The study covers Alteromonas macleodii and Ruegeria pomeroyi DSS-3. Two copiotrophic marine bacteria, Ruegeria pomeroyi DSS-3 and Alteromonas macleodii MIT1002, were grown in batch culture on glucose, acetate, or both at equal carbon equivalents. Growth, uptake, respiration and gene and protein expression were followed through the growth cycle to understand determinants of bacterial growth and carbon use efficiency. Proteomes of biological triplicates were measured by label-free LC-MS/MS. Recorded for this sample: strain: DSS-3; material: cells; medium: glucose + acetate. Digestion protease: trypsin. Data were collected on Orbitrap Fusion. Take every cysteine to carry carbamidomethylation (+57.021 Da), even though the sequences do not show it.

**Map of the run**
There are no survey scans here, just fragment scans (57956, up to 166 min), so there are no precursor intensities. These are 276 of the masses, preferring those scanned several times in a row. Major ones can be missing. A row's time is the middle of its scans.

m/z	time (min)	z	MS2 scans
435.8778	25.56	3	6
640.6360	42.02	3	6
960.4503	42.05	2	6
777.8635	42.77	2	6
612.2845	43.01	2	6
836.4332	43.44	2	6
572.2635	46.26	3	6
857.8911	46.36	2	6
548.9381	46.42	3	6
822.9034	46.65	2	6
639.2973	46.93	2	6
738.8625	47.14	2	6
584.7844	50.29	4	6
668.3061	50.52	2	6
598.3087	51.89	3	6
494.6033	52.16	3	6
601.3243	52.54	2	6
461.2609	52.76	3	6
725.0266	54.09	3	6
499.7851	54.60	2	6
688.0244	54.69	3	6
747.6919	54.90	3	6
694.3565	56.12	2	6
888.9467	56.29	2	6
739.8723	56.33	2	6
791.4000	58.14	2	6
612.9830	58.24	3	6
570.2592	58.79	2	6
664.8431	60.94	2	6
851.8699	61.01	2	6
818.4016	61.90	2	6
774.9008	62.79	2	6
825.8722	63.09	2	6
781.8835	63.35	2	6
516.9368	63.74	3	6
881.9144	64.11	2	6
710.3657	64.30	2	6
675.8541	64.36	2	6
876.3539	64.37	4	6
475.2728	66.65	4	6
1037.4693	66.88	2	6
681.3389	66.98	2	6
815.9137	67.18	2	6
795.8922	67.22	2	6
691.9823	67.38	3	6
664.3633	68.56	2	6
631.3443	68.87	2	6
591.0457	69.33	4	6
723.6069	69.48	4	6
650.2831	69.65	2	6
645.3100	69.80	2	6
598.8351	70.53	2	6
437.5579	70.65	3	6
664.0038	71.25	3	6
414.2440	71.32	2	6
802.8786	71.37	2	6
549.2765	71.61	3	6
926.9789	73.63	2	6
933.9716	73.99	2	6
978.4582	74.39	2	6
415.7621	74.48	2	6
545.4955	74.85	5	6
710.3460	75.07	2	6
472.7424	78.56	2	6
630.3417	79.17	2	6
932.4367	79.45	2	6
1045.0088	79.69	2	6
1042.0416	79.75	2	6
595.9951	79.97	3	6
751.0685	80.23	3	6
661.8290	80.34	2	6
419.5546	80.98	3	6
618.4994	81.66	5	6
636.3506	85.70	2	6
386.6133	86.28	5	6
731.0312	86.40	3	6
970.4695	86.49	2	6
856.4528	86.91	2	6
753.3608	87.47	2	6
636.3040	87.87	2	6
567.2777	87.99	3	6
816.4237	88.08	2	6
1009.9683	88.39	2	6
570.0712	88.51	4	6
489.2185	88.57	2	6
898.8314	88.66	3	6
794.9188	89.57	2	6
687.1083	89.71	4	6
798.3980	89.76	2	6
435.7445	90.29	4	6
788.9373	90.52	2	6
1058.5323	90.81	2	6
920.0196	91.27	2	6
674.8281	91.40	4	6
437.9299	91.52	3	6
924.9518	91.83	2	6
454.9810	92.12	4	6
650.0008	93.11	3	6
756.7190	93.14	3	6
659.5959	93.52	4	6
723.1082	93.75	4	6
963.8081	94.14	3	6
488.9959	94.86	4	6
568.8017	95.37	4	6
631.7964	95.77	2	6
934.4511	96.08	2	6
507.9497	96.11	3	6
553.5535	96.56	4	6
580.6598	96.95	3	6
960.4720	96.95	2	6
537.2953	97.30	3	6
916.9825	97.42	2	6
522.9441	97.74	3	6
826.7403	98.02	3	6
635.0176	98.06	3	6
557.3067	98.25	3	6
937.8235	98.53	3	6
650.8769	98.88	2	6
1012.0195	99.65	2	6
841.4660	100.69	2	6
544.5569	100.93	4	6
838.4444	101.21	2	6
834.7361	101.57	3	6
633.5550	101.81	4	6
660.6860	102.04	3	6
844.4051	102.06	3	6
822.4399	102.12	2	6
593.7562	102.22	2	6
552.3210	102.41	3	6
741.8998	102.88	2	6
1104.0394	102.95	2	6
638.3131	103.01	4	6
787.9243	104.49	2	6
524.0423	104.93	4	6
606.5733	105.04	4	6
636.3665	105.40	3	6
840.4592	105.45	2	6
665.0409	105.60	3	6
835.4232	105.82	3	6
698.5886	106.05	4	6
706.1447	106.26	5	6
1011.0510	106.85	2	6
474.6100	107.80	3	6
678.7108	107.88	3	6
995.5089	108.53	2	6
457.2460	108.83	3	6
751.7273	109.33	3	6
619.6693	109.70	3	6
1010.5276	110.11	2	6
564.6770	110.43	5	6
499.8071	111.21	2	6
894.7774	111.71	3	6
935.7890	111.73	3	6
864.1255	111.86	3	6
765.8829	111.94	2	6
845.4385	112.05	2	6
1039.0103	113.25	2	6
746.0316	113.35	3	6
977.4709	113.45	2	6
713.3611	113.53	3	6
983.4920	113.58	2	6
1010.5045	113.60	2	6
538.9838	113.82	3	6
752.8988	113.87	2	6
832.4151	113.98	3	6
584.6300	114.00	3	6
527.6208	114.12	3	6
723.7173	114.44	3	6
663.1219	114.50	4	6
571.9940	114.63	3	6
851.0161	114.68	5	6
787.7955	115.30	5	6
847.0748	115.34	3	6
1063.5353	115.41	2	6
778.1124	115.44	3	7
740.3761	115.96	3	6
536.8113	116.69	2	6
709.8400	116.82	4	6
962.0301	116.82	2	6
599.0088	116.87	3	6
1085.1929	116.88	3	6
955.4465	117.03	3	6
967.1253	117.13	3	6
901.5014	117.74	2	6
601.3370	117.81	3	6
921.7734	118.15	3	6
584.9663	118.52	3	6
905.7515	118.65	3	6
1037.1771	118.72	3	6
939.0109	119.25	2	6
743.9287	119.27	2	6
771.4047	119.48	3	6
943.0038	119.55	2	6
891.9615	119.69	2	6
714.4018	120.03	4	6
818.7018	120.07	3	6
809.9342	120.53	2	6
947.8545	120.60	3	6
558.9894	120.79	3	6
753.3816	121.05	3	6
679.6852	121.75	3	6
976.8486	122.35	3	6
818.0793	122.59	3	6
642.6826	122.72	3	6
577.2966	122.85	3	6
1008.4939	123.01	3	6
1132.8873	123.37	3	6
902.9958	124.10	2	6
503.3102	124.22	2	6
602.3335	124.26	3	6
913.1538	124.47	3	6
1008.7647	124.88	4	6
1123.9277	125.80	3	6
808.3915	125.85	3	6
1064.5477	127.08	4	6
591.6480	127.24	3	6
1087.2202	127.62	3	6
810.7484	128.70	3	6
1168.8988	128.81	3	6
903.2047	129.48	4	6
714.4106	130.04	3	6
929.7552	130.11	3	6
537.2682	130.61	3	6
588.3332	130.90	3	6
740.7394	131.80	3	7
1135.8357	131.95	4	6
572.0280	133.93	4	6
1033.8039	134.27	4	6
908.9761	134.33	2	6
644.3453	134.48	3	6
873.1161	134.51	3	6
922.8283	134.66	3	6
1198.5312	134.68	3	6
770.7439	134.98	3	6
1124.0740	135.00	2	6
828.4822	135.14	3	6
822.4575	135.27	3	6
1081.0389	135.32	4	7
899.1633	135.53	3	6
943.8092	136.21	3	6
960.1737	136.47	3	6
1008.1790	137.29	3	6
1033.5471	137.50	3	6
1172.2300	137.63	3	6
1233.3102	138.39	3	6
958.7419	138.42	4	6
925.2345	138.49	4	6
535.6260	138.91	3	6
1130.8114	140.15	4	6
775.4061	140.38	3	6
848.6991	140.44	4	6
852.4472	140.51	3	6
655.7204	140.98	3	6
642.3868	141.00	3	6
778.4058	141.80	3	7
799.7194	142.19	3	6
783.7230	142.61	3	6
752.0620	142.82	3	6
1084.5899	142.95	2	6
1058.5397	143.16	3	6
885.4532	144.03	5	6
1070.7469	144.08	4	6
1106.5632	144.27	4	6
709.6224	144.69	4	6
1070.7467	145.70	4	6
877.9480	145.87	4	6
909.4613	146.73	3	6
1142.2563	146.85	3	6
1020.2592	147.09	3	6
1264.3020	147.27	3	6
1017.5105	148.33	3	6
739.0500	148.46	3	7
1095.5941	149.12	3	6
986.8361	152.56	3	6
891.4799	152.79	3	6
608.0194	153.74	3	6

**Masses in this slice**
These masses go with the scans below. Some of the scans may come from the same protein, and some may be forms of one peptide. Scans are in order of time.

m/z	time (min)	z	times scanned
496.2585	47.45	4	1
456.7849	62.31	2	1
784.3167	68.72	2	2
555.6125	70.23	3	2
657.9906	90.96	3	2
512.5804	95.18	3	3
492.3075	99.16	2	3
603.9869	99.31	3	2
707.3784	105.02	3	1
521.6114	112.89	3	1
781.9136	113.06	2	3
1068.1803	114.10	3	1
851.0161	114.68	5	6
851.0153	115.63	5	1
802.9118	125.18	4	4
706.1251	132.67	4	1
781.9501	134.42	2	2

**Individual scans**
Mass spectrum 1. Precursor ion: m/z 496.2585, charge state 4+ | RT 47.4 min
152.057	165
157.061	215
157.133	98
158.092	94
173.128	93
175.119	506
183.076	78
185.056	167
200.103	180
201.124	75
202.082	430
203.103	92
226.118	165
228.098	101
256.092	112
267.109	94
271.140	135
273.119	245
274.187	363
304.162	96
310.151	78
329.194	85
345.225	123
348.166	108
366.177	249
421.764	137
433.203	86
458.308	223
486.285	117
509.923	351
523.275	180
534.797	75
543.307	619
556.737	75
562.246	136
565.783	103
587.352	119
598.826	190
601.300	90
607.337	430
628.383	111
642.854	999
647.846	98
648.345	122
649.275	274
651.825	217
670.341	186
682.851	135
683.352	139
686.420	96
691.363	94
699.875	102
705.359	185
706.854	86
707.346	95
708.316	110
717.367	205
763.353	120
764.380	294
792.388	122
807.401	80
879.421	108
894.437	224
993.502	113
Matched peaks: 175.119 = y1, 329.194 = y3, 523.275 = y5, 670.341 = y6, 807.401 = y7, 894.437 = y8, 993.502 = y9, 565.783 = y10^2, 601.300 = y11^2, 651.825 = y12^2, 764.380 = y14^2, 509.923 = y14^3, 271.140 = b3, 158.092 = y1-NH3, 706.854 = y13-H2O^2, 707.346 = y13-NH3^2, 310.151 = internal-TAH
Putative IDs:
  AAQALPQTAHVSHFGHGPR, 0.98
Source protein: Hydrolase, alpha/beta fold family (SPO3157, Q5LNP6)
Likely interfering peptide: SNAQNERVEIAVR, 3+, precursor 495.93. Ions: 202.082 = b2, 273.119 = b3, 274.187 = y2, 345.225 = y3, 458.308 = y4, 587.352 = y5, 686.420 = y6

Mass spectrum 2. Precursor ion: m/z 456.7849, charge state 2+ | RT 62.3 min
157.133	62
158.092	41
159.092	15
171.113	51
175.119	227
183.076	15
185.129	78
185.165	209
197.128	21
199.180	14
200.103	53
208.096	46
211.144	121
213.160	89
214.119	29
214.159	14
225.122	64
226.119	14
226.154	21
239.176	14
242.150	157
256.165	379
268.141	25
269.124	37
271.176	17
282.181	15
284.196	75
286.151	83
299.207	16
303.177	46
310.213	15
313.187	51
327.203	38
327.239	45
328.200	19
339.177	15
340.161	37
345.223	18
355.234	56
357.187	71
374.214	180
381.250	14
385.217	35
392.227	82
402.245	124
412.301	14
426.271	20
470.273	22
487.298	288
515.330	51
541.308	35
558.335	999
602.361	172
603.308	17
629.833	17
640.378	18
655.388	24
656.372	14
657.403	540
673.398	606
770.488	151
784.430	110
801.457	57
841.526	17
Matched peaks: 175.119 = y1, 303.177 = y2, 374.214 = y3, 487.298 = y4, 558.335 = y5, 657.403 = y6, 770.488 = y7, 841.526 = y8, 256.165 = b3, 355.234 = b4, 426.271 = b5, 158.092 = y1-NH3, 286.151 = y2-NH3, 357.187 = y3-NH3, 470.273 = y4-NH3, 541.308 = y5-NH3, 640.378 = y6-NH3, 327.239 = a4, 157.133 = internal-AL-CO, 171.113 = internal-VA, 185.129 = internal-AL, 185.165 = internal-LV-CO, 200.103 = internal-AQ, 213.160 = internal-LV, 284.196 = internal-ALV
Putative IDs:
  AALVALAQR, 0.99
Source protein: Xylulose kinase (xylB, Q5LV47)
Likely interfering peptide: LQASLGGIR, 2+, precursor 457.77. Ions: 242.150 = b2, 313.187 = b3, 345.223 = y3, 402.245 = y4, 515.330 = y5, 602.361 = y6, 673.398 = y7, 801.457 = y8

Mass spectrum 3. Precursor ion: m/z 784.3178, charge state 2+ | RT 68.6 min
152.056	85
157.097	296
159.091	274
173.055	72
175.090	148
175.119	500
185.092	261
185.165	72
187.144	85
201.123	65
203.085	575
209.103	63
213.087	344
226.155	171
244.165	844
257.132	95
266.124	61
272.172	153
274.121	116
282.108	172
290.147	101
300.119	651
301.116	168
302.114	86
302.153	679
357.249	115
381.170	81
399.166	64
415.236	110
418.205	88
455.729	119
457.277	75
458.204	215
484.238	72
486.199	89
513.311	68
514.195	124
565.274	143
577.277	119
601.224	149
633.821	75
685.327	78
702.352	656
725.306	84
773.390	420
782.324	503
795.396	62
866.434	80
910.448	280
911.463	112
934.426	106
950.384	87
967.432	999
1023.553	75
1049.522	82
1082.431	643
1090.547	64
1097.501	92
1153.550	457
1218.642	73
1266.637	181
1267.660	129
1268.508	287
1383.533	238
Matched peaks: 175.119 = y1, 290.147 = y2, 418.205 = y3, 565.274 = y4, 725.306 = y5, 782.324 = y6, 1082.431 = y9, 1268.508 = y10, 1383.533 = y11, 185.092 = b2, 300.119 = b3, 486.199 = b4, 601.224 = b5, 950.384 = y8-NH3, 282.108 = b3-H2O, 157.097 = a2, 458.204 = a4, 301.116 = internal-DGQ, 399.166 = internal-PDW, 514.195 = internal-PDWD, 159.091 = W immonium
Putative IDs:
  SPDWDGQGCFQDR, 0.99
Source protein: Hydrolase, alpha/beta fold family (SPO3157, Q5LNP6)
Likely interfering peptide: AMVLWGHAPNSQTR, 2+, precursor 784.39. Ions: 203.085 = b2, 302.153 = b3, 415.236 = b4, 702.352 = y6, 773.390 = y7, 795.396 = b7, 866.434 = b8, 910.448 = y8, 1153.550 = y10, 1266.637 = y11

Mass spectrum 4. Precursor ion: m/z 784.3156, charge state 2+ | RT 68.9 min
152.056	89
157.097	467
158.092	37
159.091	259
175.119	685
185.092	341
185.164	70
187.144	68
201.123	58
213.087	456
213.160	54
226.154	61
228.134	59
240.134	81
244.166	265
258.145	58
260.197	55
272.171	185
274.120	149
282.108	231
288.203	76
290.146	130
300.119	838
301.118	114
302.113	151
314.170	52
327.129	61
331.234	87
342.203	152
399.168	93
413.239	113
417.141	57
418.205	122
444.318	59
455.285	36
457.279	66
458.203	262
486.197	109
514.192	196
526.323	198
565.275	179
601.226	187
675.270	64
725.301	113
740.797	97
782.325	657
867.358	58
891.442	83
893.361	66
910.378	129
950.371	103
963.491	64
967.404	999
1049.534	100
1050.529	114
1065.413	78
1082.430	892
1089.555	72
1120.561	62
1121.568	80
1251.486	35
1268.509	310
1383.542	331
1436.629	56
The same precursor as scan 3 and at about the same time. The peaks in common include that scan's y2, y3, y4, y5, y6, y9, y10 and y11.
Matched peaks: 175.119 = y1, 290.146 = y2, 418.205 = y3, 565.275 = y4, 725.301 = y5, 782.325 = y6, 910.378 = y7, 967.404 = y8, 1082.430 = y9, 1268.509 = y10, 1383.542 = y11, 740.797 = y12^2, 185.092 = b2, 300.119 = b3, 486.197 = b4, 601.226 = b5, 158.092 = y1-NH3, 893.361 = y7-NH3, 950.371 = y8-NH3, 1065.413 = y9-NH3, 1251.486 = y10-NH3, 282.108 = b3-H2O, 157.097 = a2, 458.203 = a4, 213.087 = internal-PD, 274.120 = internal-DW-CO, 302.113 = internal-DW, 399.168 = internal-PDW, 417.141 = internal-DWD, 514.192 = internal-PDWD, 159.091 = W immonium
Putative IDs:
  SPDWDGQGCFQDR, 0.99
Source protein: Hydrolase, alpha/beta fold family (SPO3157, Q5LNP6)

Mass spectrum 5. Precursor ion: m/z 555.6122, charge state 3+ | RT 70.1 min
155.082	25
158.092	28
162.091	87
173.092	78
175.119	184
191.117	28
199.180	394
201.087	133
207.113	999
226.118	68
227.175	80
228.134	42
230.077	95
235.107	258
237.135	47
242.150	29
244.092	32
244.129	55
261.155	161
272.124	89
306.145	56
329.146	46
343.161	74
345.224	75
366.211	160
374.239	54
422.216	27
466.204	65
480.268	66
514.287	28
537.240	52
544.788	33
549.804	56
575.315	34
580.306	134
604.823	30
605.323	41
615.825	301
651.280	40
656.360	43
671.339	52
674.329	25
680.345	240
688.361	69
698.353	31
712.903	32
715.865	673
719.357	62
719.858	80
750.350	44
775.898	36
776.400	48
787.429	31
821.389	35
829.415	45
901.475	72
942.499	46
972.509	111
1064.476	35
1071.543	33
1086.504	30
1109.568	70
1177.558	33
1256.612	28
Matched peaks: 175.119 = y1, 345.224 = y3, 575.315 = y5, 366.211 = y6^2, 480.268 = y8^2, 544.788 = y9^2, 580.306 = y10^2, 615.825 = y11^2, 680.345 = y12^2, 715.865 = y13^2, 235.107 = b2, 306.145 = b3, 158.092 = y1-NH3, 829.415 = y7-NH3, 942.499 = y8-NH3, 1071.543 = y9-NH3, 671.339 = y12-H2O^2, 207.113 = a2, 173.092 = internal-AE-CO, 201.087 = internal-AE, 272.124 = internal-AEA, 343.161 = internal-AEAA
Putative IDs:
  SFAEAAELDRTEAVR, 0.99
Source protein: Xylulose kinase (xylB, Q5LV47)
Likely interfering peptide: LLNDVHANVANELNK, 3+, precursor 555.30. Ions: 227.175 = b2, 261.155 = y2, 374.239 = y3, 688.361 = y6, 787.429 = y7, 901.475 = y8, 972.509 = y9, 1109.568 = y10

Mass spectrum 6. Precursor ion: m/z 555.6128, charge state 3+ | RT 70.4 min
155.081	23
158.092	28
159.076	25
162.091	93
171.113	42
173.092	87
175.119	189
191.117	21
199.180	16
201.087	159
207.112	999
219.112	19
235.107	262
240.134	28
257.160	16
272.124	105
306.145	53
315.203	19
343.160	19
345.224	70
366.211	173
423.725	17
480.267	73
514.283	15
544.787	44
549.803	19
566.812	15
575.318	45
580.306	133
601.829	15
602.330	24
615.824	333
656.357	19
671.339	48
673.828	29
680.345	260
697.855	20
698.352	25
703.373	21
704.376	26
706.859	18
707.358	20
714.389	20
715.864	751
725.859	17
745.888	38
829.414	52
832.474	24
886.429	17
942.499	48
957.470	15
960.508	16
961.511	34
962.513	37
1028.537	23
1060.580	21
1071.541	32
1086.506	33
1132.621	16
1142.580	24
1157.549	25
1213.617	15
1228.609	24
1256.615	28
The same precursor as scan 5 and at about the same time. Recurring here: scan 5's y5, y6^2, y8^2, y9^2, y10^2, y11^2, y12^2 and y13^2.
Matched peaks: 175.119 = y1, 345.224 = y3, 575.318 = y5, 366.211 = y6^2, 423.725 = y7^2, 480.267 = y8^2, 544.787 = y9^2, 580.306 = y10^2, 615.824 = y11^2, 680.345 = y12^2, 715.864 = y13^2, 235.107 = b2, 306.145 = b3, 158.092 = y1-NH3, 257.160 = y2-NH3, 714.389 = y6-NH3, 829.414 = y7-NH3, 942.499 = y8-NH3, 1071.541 = y9-NH3, 1142.580 = y10-NH3, 1213.617 = y11-NH3, 671.339 = y12-H2O^2, 706.859 = y13-H2O^2, 707.358 = y13-NH3^2, 207.112 = a2, 171.113 = internal-AV, 173.092 = internal-AE-CO, 191.117 = internal-FA-CO, 201.087 = internal-AE, 219.112 = internal-FA, 272.124 = internal-AEA, 343.160 = internal-AEAA
Putative IDs:
  SFAEAAELDRTEAVR, 0.99
Source protein: Xylulose kinase (xylB, Q5LV47)

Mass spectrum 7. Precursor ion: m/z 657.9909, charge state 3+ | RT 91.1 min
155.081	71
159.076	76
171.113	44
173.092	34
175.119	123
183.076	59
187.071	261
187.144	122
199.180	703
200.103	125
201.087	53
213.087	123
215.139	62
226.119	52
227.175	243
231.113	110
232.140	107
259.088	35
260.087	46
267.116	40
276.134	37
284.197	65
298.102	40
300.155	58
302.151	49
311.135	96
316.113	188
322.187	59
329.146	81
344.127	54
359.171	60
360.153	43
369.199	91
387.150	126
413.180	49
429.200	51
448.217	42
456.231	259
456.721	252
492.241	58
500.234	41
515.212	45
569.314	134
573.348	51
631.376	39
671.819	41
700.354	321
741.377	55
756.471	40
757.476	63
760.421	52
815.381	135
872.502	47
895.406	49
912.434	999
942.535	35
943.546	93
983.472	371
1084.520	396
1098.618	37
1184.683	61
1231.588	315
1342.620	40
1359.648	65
Matched peaks: 175.119 = y1, 232.140 = y2, 369.199 = y3, 456.231 = y4, 569.314 = y5, 700.354 = y6, 815.381 = y7, 912.434 = y8, 456.721 = y8^2, 983.472 = y9, 492.241 = y9^2, 1084.520 = y10, 1231.588 = y11, 1359.648 = y12, 227.175 = b2, 284.197 = b3, 741.377 = b7, 895.406 = y8-NH3, 1342.620 = y12-NH3, 671.819 = y12-NH3^2, 199.180 = a2, 155.081 = internal-TA-H2O, 159.076 = internal-GE-CO, 171.113 = internal-LG, 173.092 = internal-TA, 183.076 = internal-EA-H2O, 187.071 = internal-GE, 200.103 = internal-AQ, 201.087 = internal-EA, 213.087 = internal-PD, 276.134 = internal-QF, 298.102 = internal-GEE-H2O, 300.155 = internal-LGE, 311.135 = internal-EAQ-H2O, 316.113 = internal-GEE, 329.146 = internal-EAQ, 344.127 = internal-PDM, 387.150 = internal-GEEA, 429.200 = internal-LGEE, 448.217 = internal-AQFT
Putative IDs:
  ILGEEAQFTAPDMLSHGR, 0.99
Source protein: Hydrolase, alpha/beta fold family (SPO3157, Q5LNP6)

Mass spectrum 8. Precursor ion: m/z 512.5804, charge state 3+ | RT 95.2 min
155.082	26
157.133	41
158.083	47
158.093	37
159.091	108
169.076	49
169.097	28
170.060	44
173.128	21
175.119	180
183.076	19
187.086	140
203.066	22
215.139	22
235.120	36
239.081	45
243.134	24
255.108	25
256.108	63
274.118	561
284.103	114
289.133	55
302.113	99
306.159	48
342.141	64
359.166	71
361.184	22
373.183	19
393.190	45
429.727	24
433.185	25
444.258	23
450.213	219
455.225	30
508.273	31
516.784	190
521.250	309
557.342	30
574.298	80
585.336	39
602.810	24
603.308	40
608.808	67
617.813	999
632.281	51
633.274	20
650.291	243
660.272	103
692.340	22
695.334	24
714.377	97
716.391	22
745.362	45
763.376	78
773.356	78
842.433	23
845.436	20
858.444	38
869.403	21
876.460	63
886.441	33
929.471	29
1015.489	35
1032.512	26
Matched peaks: 175.119 = y1, 306.159 = y2, 393.190 = y3, 450.213 = y4, 521.250 = y5, 650.291 = y6, 763.376 = y7, 876.460 = y8, 516.784 = y9^2, 574.298 = y10^2, 617.813 = y11^2, 302.113 = b2, 660.272 = b5, 773.356 = b6, 886.441 = b7, 1015.489 = b8, 158.093 = y1-NH3, 289.133 = y2-NH3, 433.185 = y4-NH3, 632.281 = y6-H2O, 745.362 = y7-H2O, 373.183 = y7-H2O^2, 858.444 = y8-H2O, 429.727 = y8-H2O^2, 508.273 = y9-NH3^2, 608.808 = y11-H2O^2, 284.103 = b2-H2O, 274.118 = a2, 203.066 = internal-SD, 215.139 = internal-LE-CO, 243.134 = internal-LE, 359.166 = internal-SDR, 159.091 = W immonium
Putative IDs:
  DWSDRLLEAGSMR, 0.99
Source protein: Xylulose kinase (xylB, Q5LV47)

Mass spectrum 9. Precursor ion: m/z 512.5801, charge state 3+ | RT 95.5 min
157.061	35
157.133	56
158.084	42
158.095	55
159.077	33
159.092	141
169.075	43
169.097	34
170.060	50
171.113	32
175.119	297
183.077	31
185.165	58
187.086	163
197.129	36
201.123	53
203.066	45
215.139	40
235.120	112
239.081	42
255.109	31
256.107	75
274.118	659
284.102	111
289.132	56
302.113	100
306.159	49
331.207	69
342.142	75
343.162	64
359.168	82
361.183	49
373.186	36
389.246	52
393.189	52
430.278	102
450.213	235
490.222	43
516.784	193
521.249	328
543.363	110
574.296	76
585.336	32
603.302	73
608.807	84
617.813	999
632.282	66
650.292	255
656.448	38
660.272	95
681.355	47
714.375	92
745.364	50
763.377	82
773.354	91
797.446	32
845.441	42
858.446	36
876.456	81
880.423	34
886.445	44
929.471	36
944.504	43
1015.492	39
The same precursor as scan 8 and at about the same time. Recurring here: scan 8's y4, y5, y6, y7, y8, y9^2, y10^2 and y11^2.
Matched peaks: 175.119 = y1, 306.159 = y2, 393.189 = y3, 450.213 = y4, 521.249 = y5, 650.292 = y6, 763.377 = y7, 876.456 = y8, 516.784 = y9^2, 574.296 = y10^2, 617.813 = y11^2, 302.113 = b2, 660.272 = b5, 773.354 = b6, 886.445 = b7, 1015.492 = b8, 289.132 = y2-NH3, 632.282 = y6-H2O, 745.364 = y7-H2O, 373.186 = y7-H2O^2, 858.446 = y8-H2O, 608.807 = y11-H2O^2, 284.102 = b2-H2O, 274.118 = a2, 203.066 = internal-SD, 359.168 = internal-SDR, 159.092 = W immonium
Putative IDs:
  DWSDRLLEAGSMR, 0.99
Source protein: Xylulose kinase (xylB, Q5LV47)

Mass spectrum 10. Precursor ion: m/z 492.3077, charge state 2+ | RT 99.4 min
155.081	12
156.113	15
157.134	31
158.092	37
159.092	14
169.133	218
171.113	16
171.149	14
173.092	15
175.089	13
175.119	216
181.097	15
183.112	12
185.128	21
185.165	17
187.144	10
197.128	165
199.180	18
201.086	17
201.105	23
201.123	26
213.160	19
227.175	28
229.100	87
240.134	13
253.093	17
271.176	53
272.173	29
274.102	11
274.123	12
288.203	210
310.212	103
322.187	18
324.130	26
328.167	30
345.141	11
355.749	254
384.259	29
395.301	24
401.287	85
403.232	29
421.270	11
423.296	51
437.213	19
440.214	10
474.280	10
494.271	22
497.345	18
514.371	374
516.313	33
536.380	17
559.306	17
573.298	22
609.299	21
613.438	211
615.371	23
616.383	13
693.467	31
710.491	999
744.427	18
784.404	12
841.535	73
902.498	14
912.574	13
Matched peaks: 175.119 = y1, 288.203 = y2, 401.287 = y3, 514.371 = y4, 613.438 = y5, 710.491 = y6, 355.749 = y6^2, 841.535 = y7, 421.270 = y7^2, 912.574 = y8, 274.123 = b3, 158.092 = y1-NH3, 271.176 = y2-NH3, 384.259 = y3-NH3, 497.345 = y4-NH3, 693.467 = y6-NH3, 169.133 = internal-PV-CO, 185.165 = internal-VL-CO, 197.128 = internal-PV, 199.180 = internal-LL-CO, 201.105 = internal-MP-CO, 213.160 = internal-VL, 227.175 = internal-LL, 229.100 = internal-MP, 310.212 = internal-PVL, 328.167 = internal-MPV, 423.296 = internal-PVLL, 536.380 = internal-PVLLL
Putative IDs:
  AAMPVLLLR, 0.99
Source protein: Hydrolase, alpha/beta fold family (SPO3157, Q5LNP6)
Likely interfering peptide: LATDGISAEVIDLR, 3+, precursor 491.60. Ions: 185.128 = b2, 403.232 = y3, 516.313 = y4, 744.427 = y6, 902.498 = y8

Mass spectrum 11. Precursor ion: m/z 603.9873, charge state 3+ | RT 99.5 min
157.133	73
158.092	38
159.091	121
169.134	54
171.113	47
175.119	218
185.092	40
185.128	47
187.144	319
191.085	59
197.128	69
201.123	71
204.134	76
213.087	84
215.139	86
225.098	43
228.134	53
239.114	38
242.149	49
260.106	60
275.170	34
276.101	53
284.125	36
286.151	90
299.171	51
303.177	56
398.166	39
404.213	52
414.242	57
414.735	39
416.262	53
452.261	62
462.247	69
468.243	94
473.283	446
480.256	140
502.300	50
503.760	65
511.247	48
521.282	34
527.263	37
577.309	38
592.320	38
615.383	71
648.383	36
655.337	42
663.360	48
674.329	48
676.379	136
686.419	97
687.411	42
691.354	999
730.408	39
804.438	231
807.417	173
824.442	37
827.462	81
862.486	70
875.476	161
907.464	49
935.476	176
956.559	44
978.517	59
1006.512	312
Matched peaks: 175.119 = y1, 303.177 = y2, 416.262 = y3, 473.283 = y4, 691.354 = y6, 804.438 = y7, 875.476 = y8, 242.149 = b3, 480.256 = b5, 577.309 = b6, 676.379 = b7, 807.417 = b8, 404.213 = b8^2, 935.476 = b9, 468.243 = b9^2, 1006.512 = b10, 503.760 = b10^2, 158.092 = y1-NH3, 286.151 = y2-NH3, 674.329 = y6-NH3, 462.247 = b5-H2O, 452.261 = a5, 648.383 = a7, 978.517 = a10, 157.133 = internal-AL-CO, 169.134 = internal-PV-CO, 171.113 = internal-GL, 185.128 = internal-AL, 187.144 = internal-LT-CO, 197.128 = internal-PV, 201.123 = internal-IS, 215.139 = internal-LT, 239.114 = internal-TH, 260.106 = internal-MQ, 276.101 = internal-SMG, 299.171 = internal-GLQ, 527.263 = internal-PVMQA
Putative IDs:
  GALTHPVMQAISMGLQR, 0.99
Source protein: Hydrolase, alpha/beta fold family (SPO3157, Q5LNP6)

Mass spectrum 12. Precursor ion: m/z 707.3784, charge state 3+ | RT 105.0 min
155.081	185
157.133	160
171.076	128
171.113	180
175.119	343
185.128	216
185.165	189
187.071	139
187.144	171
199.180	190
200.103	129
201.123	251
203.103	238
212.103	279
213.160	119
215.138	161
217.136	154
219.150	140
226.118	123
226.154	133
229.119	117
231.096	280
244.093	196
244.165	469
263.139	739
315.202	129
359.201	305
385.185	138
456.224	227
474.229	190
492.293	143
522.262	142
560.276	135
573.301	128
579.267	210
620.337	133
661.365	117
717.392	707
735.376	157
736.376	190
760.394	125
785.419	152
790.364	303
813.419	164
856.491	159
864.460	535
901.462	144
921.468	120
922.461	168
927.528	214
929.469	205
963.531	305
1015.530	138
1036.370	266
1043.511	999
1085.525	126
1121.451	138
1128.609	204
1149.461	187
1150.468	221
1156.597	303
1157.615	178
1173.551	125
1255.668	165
Matched peaks: 244.165 = y2, 315.202 = y3, 620.337 = y6, 717.392 = y7, 359.201 = y7^2, 864.460 = y8, 963.531 = y9, 231.096 = b2, 785.419 = b7, 929.469 = b9, 1043.511 = b10, 522.262 = b10^2, 1156.597 = b11, 1255.668 = b12, 226.154 = y2-H2O, 203.103 = a2
Putative IDs:
  TEAVRDLSGNIVFPGFTAPK isolated at M+1, 0.99
Source protein: Xylulose kinase (xylB, Q5LV47)

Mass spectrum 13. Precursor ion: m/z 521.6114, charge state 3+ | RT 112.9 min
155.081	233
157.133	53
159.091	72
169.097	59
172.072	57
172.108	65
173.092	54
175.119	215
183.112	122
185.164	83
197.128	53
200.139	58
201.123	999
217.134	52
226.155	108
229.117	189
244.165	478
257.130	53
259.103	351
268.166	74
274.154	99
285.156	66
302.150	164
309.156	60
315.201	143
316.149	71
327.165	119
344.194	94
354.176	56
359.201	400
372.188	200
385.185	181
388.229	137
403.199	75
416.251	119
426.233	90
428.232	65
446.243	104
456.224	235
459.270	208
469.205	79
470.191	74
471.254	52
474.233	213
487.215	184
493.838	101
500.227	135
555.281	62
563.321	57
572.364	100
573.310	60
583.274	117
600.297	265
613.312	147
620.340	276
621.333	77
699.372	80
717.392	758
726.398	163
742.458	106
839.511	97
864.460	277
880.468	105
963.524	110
Matched peaks: 244.165 = y2, 315.201 = y3, 416.251 = y4, 563.321 = y5, 620.340 = y6, 717.392 = y7, 359.201 = y7^2, 864.460 = y8, 963.524 = y9, 229.117 = b2, 316.149 = b3, 487.215 = b5, 600.297 = b6, 699.372 = b7, 226.155 = y2-H2O, 469.205 = b5-H2O, 470.191 = b5-NH3, 583.274 = b6-NH3, 201.123 = a2, 155.081 = internal-PG, 169.097 = internal-AP, 172.072 = internal-GN, 173.092 = internal-TA, 259.103 = internal-SGN, 285.156 = internal-GNI, 302.150 = internal-FPG, 344.194 = internal-VFP, 372.188 = internal-LSGN, 403.199 = internal-PGFT, 474.233 = internal-PGFTA
Putative IDs:
  DLSGNIVFPGFTAPK, 0.99
Source protein: Xylulose kinase (xylB, Q5LV47)

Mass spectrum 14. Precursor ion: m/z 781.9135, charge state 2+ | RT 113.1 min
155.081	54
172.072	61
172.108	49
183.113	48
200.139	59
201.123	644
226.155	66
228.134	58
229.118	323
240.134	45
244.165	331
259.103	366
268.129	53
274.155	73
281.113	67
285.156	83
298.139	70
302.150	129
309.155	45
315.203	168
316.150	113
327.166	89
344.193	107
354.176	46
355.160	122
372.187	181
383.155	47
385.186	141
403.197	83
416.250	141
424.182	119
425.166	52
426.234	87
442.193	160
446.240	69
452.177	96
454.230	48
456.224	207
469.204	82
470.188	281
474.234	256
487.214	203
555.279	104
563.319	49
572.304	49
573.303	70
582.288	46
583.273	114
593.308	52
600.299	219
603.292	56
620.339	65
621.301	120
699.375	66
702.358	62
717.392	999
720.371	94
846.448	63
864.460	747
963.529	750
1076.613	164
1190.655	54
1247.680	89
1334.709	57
The same neutral mass as scan 13, at another charge and at about the same time. The peaks in common include scan 13's y2, y3, y4, y5, y6, y7, y8 and y9.
Matched peaks: 244.165 = y2, 315.203 = y3, 416.250 = y4, 563.319 = y5, 620.339 = y6, 717.392 = y7, 864.460 = y8, 963.529 = y9, 1076.613 = y10, 1190.655 = y11, 1247.680 = y12, 1334.709 = y13, 229.118 = b2, 316.150 = b3, 487.214 = b5, 600.299 = b6, 226.155 = y2-H2O, 298.139 = b3-H2O, 355.160 = b4-H2O, 469.204 = b5-H2O, 470.188 = b5-NH3, 582.288 = b6-H2O, 583.273 = b6-NH3, 201.123 = a2, 572.304 = a6, 155.081 = internal-PG, 172.072 = internal-GN, 200.139 = internal-NI-CO, 228.134 = internal-NI, 259.103 = internal-SGN, 285.156 = internal-GNI, 302.150 = internal-FPG, 372.187 = internal-LSGN, 403.197 = internal-PGFT, 474.234 = internal-PGFTA
Putative IDs:
  DLSGNIVFPGFTAPK, 0.99
Source protein: Xylulose kinase (xylB, Q5LV47)

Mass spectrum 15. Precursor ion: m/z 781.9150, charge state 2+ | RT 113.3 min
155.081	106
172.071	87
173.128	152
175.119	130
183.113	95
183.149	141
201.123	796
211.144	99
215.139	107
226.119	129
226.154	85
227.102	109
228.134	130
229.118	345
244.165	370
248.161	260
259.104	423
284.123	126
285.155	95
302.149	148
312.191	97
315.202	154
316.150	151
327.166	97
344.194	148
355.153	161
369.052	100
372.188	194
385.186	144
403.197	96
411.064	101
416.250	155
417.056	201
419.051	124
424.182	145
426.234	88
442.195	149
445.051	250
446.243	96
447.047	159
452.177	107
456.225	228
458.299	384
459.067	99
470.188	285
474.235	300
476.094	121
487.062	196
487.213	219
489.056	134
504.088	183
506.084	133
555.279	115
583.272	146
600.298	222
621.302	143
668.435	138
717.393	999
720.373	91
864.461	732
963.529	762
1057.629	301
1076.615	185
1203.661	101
The same precursor as scan 14 and at about the same time. Shared peaks include scan 14's b6, y2, y3, y4, y7, y8, y9 and y10.
Matched peaks: 244.165 = y2, 315.202 = y3, 416.250 = y4, 717.393 = y7, 864.461 = y8, 963.529 = y9, 1076.615 = y10, 229.118 = b2, 316.150 = b3, 487.213 = b5, 600.298 = b6, 226.154 = y2-H2O, 470.188 = b5-NH3, 583.272 = b6-NH3, 201.123 = a2, 155.081 = internal-PG, 172.071 = internal-GN, 228.134 = internal-NI, 259.104 = internal-SGN, 285.155 = internal-GNI, 302.149 = internal-FPG, 344.194 = internal-VFP, 372.188 = internal-LSGN, 403.197 = internal-PGFT, 474.235 = internal-PGFTA
Putative IDs:
  DLSGNIVFPGFTAPK, 0.99
Source protein: Xylulose kinase (xylB, Q5LV47)

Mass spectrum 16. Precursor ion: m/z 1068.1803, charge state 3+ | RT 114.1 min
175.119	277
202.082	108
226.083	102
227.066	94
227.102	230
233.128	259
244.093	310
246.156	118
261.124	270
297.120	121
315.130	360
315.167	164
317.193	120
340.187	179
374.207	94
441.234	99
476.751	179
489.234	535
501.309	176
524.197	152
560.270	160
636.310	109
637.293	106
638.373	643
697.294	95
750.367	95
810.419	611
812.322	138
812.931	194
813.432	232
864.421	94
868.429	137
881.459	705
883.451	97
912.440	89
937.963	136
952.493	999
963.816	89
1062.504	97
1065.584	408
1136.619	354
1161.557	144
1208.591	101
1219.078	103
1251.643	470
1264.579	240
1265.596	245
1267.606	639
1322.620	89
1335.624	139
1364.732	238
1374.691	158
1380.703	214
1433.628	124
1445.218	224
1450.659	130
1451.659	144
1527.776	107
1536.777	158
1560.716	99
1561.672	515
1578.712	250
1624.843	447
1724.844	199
Matched peaks: 175.119 = y1, 246.156 = y2, 317.193 = y3, 501.309 = y5, 638.373 = y6, 810.419 = y8, 881.459 = y9, 441.234 = y9^2, 952.493 = y10, 476.751 = y10^2, 1065.584 = y11, 1136.619 = y12, 1251.643 = y13, 1364.732 = y14, 1527.776 = y15, 1624.843 = y16, 812.931 = y16^2, 244.093 = b2, 315.130 = b3, 1264.579 = b12, 1450.659 = b14, 1578.712 = b15, 1161.557 = b22^2, 226.083 = b2-H2O, 227.066 = b2-NH3, 297.120 = b3-H2O, 524.197 = b5-NH3, 750.367 = b7-NH3, 864.421 = b8-H2O, 1433.628 = b14-NH3, 1561.672 = b15-NH3, 1062.504 = prec-NH3^3, 227.102 = internal-PE, 233.128 = internal-PY-CO, 261.124 = internal-PY, 340.187 = internal-PEL, 374.207 = internal-PYL, 489.234 = internal-PYLD, 560.270 = internal-PYLDA, 813.432 = y16^2 13C, 1451.659 = b14 13C
Putative IDs:
  QDAPELIDSHASDAQPYLDALAAGDHALAAR, 0.99
Source protein: Hydrolase, alpha/beta fold family (SPO3157, Q5LNP6)

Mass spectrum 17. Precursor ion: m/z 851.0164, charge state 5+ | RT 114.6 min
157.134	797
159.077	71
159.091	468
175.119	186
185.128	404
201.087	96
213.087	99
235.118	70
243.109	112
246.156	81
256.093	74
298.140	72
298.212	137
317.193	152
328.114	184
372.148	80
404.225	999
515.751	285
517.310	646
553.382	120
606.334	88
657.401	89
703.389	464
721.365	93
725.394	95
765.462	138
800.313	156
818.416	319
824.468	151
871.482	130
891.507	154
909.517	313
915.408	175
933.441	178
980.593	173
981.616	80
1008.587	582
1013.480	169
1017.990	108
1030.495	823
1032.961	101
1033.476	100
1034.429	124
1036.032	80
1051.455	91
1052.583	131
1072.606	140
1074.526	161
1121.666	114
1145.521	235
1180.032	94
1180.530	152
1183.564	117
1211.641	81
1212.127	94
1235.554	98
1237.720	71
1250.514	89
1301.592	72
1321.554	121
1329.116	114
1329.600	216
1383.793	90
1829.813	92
Matched peaks: 175.119 = y1, 246.156 = y2, 317.193 = y3, 404.225 = y4, 517.310 = y5, 703.389 = y6, 818.416 = y7, 933.441 = y8, 1030.495 = y9, 515.751 = y9^2, 1145.521 = y10, 1829.813 = y16, 915.408 = y16^2, 1180.032 = y21^2, 1329.116 = y24^2, 185.128 = b2, 298.212 = b3, 553.382 = b5, 765.462 = b7, 909.517 = b9, 1008.587 = b10, 1121.666 = b11, 1074.526 = b31^3, 1183.564 = b34^3, 1235.554 = y22-NH3^2, 891.507 = b9-H2O, 157.134 = a2, 980.593 = a10, 159.077 = internal-SA, 201.087 = internal-AE, 213.087 = internal-PD, 235.118 = internal-HP, 328.114 = internal-DPD, 159.091 = W immonium, 1180.530 = y21^2 13C
Putative IDs:
  AILVRPDGSVLDSAEAGLQASHPHPGWSEQDPDDWLSAAR, 0.99
Source protein: Xylulose kinase (xylB, Q5LV47)

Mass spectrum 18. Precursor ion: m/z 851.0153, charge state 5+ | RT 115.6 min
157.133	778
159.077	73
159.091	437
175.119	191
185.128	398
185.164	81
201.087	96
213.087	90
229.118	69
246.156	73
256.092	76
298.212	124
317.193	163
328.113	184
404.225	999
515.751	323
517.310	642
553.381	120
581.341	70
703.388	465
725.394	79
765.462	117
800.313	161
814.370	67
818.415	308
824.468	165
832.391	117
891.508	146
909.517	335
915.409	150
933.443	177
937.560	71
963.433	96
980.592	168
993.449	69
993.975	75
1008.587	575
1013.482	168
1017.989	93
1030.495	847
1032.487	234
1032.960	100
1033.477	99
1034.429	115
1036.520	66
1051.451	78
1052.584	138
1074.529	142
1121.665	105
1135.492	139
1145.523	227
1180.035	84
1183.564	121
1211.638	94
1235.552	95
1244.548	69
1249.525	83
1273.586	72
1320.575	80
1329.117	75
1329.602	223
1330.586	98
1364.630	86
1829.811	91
The same precursor as scan 17. The peaks in common include that scan's y8, y9, y9^2, y10, y16, y16^2, y21^2 and y24^2.
Matched peaks: 175.119 = y1, 246.156 = y2, 317.193 = y3, 404.225 = y4, 517.310 = y5, 703.388 = y6, 818.415 = y7, 933.443 = y8, 1030.495 = y9, 515.751 = y9^2, 1145.523 = y10, 1273.586 = y11, 1829.811 = y16, 915.409 = y16^2, 1180.035 = y21^2, 1329.117 = y24^2, 1364.630 = y25^2, 185.128 = b2, 298.212 = b3, 553.381 = b5, 765.462 = b7, 909.517 = b9, 1008.587 = b10, 1121.665 = b11, 1211.638 = b24^2, 1074.529 = b31^3, 1183.564 = b34^3, 1235.552 = y22-NH3^2, 891.508 = b9-H2O, 157.133 = a2, 980.592 = a10, 159.077 = internal-SA, 201.087 = internal-AE, 213.087 = internal-PD, 229.118 = internal-LD, 328.113 = internal-DPD, 159.091 = W immonium
Putative IDs:
  AILVRPDGSVLDSAEAGLQASHPHPGWSEQDPDDWLSAAR, 0.99
Source protein: Xylulose kinase (xylB, Q5LV47)

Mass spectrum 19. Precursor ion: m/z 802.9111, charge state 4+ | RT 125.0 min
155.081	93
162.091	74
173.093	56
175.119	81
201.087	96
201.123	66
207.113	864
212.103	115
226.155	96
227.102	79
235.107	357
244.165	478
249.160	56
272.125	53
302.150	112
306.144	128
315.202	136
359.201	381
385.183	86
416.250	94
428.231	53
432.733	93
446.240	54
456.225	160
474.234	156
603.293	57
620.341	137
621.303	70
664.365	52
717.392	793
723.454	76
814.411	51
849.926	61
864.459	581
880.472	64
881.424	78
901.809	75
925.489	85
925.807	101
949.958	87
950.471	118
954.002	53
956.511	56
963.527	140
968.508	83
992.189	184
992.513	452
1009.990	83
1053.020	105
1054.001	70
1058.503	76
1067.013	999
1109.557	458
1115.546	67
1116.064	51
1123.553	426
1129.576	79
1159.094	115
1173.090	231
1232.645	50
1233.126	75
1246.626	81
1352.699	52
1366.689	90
Against scan 15, this peptide measures about 1645.80 Da heavier. Shared peaks include scan 15's y2, y3, y4, y7, y8 and y9.
Matched peaks: 244.165 = y2, 315.202 = y3, 416.250 = y4, 620.341 = y6, 717.392 = y7, 359.201 = y7^2, 864.459 = y8, 432.733 = y8^2, 963.527 = y9, 901.809 = y25^3, 925.489 = y26^3, 968.508 = y27^3, 992.189 = y28^3, 235.107 = b2, 306.144 = b3, 881.424 = b16^2, 1009.990 = b19^2, 1067.013 = b20^2, 1123.553 = b21^2, 1173.090 = b22^2, 1246.626 = b23^2, 226.155 = y2-H2O, 1058.503 = b20-NH3^2, 207.113 = a2, 155.081 = internal-PG, 173.093 = internal-TA, 201.087 = internal-AE, 201.123 = internal-LS, 272.125 = internal-AEA, 302.150 = internal-FPG, 474.234 = internal-PGFTA
Putative IDs:
  SFAEAAELDRTEAVRDLSGNIVFPGFTAPK, 0.90
Source protein: Xylulose kinase (xylB, Q5LV47)

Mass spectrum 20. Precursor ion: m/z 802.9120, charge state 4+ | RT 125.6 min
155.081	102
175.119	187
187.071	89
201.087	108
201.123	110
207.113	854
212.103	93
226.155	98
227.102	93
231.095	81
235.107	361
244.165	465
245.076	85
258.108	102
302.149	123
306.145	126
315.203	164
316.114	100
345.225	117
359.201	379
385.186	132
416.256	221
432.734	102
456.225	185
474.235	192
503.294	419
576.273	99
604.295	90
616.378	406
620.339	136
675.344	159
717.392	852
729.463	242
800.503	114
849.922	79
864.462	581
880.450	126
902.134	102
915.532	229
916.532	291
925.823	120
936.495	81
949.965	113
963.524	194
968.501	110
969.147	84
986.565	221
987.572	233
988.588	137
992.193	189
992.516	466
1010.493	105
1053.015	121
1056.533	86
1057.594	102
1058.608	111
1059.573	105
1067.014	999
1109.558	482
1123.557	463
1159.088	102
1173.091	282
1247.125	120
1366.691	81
The same precursor as scan 19. Recurring here: that scan's y3, y6, y7, y7^2, y8, y8^2, y9 and y27^3.
Matched peaks: 244.165 = y2, 315.203 = y3, 620.339 = y6, 717.392 = y7, 359.201 = y7^2, 864.462 = y8, 432.734 = y8^2, 963.524 = y9, 968.501 = y27^3, 235.107 = b2, 306.145 = b3, 1067.014 = b20^2, 1123.557 = b21^2, 1173.091 = b22^2, 226.155 = y2-H2O, 1058.608 = y10-H2O, 207.113 = a2, 155.081 = internal-PG, 201.087 = internal-AE, 201.123 = internal-LS, 231.095 = internal-TE, 302.149 = internal-FPG, 474.235 = internal-PGFTA
Putative IDs:
  SFAEAAELDRTEAVRDLSGNIVFPGFTAPK, 0.90
Source protein: Xylulose kinase (xylB, Q5LV47)
Likely interfering peptide: VKSDSSPVTEADEAADALISAGLR, 3+, precursor 801.41. Ions: 175.119 = y1, 345.225 = y3, 503.294 = y5, 604.295 = b6, 616.378 = y6, 729.463 = y7, 800.503 = y8, 986.565 = y10, 1057.594 = y11

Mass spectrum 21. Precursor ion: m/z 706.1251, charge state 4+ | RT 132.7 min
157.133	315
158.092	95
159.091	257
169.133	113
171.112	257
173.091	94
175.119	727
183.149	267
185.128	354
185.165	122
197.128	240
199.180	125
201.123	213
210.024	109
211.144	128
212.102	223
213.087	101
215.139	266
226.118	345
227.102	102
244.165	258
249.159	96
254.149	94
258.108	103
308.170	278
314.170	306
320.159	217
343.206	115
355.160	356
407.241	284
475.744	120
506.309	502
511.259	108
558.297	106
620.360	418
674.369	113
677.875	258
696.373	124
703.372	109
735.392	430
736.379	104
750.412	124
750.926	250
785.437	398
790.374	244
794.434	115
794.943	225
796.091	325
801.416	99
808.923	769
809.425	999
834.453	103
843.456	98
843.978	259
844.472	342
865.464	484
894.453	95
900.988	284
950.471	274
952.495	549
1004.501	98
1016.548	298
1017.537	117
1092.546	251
Matched peaks: 175.119 = y1, 620.360 = y12^2, 677.875 = y13^2, 735.392 = y14^2, 808.923 = y15^2, 865.464 = y16^2, 900.988 = y17^2, 171.112 = b2, 308.170 = b3, 407.241 = b4, 506.309 = b5, 950.471 = b9, 475.744 = b9^2, 511.259 = b10^2, 1092.546 = b11, 158.092 = y1-NH3, 696.373 = y6-NH3, 226.118 = internal-APG, 258.108 = internal-DAA, 809.425 = y15^2 13C
Putative IDs:
  GIHVVPTMDAALFDDTAGLLAPGRLDR, 0.90
Source protein: Hydrolase, alpha/beta fold family (SPO3157, Q5LNP6)

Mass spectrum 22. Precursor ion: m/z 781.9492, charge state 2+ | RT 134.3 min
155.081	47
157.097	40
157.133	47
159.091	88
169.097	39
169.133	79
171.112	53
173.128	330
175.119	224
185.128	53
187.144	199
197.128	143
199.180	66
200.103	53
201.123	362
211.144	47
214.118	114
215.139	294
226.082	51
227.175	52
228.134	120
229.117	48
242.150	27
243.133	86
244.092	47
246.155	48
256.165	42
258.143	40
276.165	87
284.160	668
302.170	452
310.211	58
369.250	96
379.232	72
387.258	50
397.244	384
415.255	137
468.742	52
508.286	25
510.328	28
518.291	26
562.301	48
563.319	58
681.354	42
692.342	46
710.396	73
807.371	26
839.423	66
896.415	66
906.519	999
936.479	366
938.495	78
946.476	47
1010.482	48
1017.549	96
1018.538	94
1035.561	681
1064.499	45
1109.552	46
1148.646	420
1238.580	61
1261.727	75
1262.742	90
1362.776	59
Matched peaks: 175.119 = y1, 246.155 = y2, 710.396 = y6, 906.519 = y8, 1035.561 = y9, 1148.646 = y10, 1261.727 = y11, 1362.776 = y12, 201.123 = b2, 302.170 = b3, 415.255 = b4, 1017.549 = y9-H2O, 1018.538 = y9-NH3, 284.160 = b3-H2O, 397.244 = b4-H2O, 510.328 = b5-H2O, 173.128 = a2, 387.258 = a4, 169.133 = internal-PV-CO, 171.112 = internal-AV, 187.144 = internal-LT-CO, 197.128 = internal-PV, 199.180 = internal-LI-CO, 215.139 = internal-LT, 227.175 = internal-LI, 242.150 = internal-AVA, 243.133 = internal-IE, 562.301 = internal-PVFFA
Putative IDs:
  SLTLIEPVFFAVAR, 0.99
Source protein: Hydrolase, alpha/beta fold family (SPO3157, Q5LNP6)

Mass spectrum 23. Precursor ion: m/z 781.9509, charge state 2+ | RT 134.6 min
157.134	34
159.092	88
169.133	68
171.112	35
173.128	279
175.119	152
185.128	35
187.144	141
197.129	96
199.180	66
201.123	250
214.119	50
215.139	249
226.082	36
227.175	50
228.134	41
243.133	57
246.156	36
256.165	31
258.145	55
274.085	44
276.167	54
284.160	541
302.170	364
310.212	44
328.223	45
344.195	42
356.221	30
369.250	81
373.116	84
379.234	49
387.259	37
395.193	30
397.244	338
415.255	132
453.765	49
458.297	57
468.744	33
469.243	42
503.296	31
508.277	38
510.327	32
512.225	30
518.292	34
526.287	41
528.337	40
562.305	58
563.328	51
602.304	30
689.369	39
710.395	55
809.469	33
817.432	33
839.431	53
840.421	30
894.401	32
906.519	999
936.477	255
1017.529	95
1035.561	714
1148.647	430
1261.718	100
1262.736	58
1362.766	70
Same precursor as scan 22 and at about the same time. Recurring here: scan 22's y1, y2, y6, y8, y9, y10, y11 and y12.
Matched peaks: 175.119 = y1, 246.156 = y2, 563.328 = y5, 710.395 = y6, 809.469 = y7, 906.519 = y8, 453.765 = y8^2, 1035.561 = y9, 518.292 = y9^2, 1148.647 = y10, 1261.718 = y11, 1362.766 = y12, 201.123 = b2, 302.170 = b3, 415.255 = b4, 528.337 = b5, 284.160 = b3-H2O, 397.244 = b4-H2O, 510.327 = b5-H2O, 173.128 = a2, 387.259 = a4, 169.133 = internal-PV-CO, 171.112 = internal-AV, 187.144 = internal-LT-CO, 197.129 = internal-PV, 199.180 = internal-LI-CO, 215.139 = internal-LT, 227.175 = internal-LI, 243.133 = internal-IE, 310.212 = internal-LTL-H2O, 328.223 = internal-LTL, 344.195 = internal-PVF, 562.305 = internal-PVFFA
Putative IDs:
  SLTLIEPVFFAVAR, 0.99
Source protein: Hydrolase, alpha/beta fold family (SPO3157, Q5LNP6)

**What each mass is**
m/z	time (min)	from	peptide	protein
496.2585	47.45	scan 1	AAQALPQTAHVSHFGHGPR	Hydrolase, alpha/beta fold family (Q5LNP6)
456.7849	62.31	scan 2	AALVALAQR	xylB
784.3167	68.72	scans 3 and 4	SPDWDGQGCFQDR	Hydrolase, alpha/beta fold family (Q5LNP6)
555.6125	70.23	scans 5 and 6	SFAEAAELDRTEAVR	xylB
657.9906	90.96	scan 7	ILGEEAQFTAPDMLSHGR	Hydrolase, alpha/beta fold family (Q5LNP6)
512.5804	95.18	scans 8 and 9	DWSDRLLEAGSMR	xylB
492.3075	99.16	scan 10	AAMPVLLLR	Hydrolase, alpha/beta fold family (Q5LNP6)
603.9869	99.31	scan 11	GALTHPVMQAISMGLQR	Hydrolase, alpha/beta fold family (Q5LNP6)
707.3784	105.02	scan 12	TEAVRDLSGNIVFPGFTAPK isolated at M+1	xylB
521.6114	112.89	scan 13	DLSGNIVFPGFTAPK	xylB
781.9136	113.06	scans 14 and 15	DLSGNIVFPGFTAPK	xylB
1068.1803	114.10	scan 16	QDAPELIDSHASDAQPYLDALAAGDHALAAR	Hydrolase, alpha/beta fold family (Q5LNP6)
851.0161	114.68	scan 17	AILVRPDGSVLDSAEAGLQASHPHPGWSEQDPDDWLSAAR	xylB
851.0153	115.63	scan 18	AILVRPDGSVLDSAEAGLQASHPHPGWSEQDPDDWLSAAR	xylB
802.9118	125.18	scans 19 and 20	SFAEAAELDRTEAVRDLSGNIVFPGFTAPK	xylB
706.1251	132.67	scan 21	GIHVVPTMDAALFDDTAGLLAPGRLDR	Hydrolase, alpha/beta fold family (Q5LNP6)
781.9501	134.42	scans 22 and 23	SLTLIEPVFFAVAR	Hydrolase, alpha/beta fold family (Q5LNP6)

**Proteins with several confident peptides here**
- Scans 1, 3, 4, 7, 10, 11, 16, 21, 22 and 23: 8 peptides of Hydrolase, alpha/beta fold family (SPO3157, Q5LNP6). These scans cover residues 3-21, 42-72, 111-155 and 183-235 of its 272 residues.
- Scans 2, 5, 6, 8, 9, 12, 13, 14, 15, 17, 18, 19 and 20: 7 peptides of Xylulose kinase (xylB, Q5LV47). These scans cover residues 14-62, 103-132 and 184-196 of its 482 residues.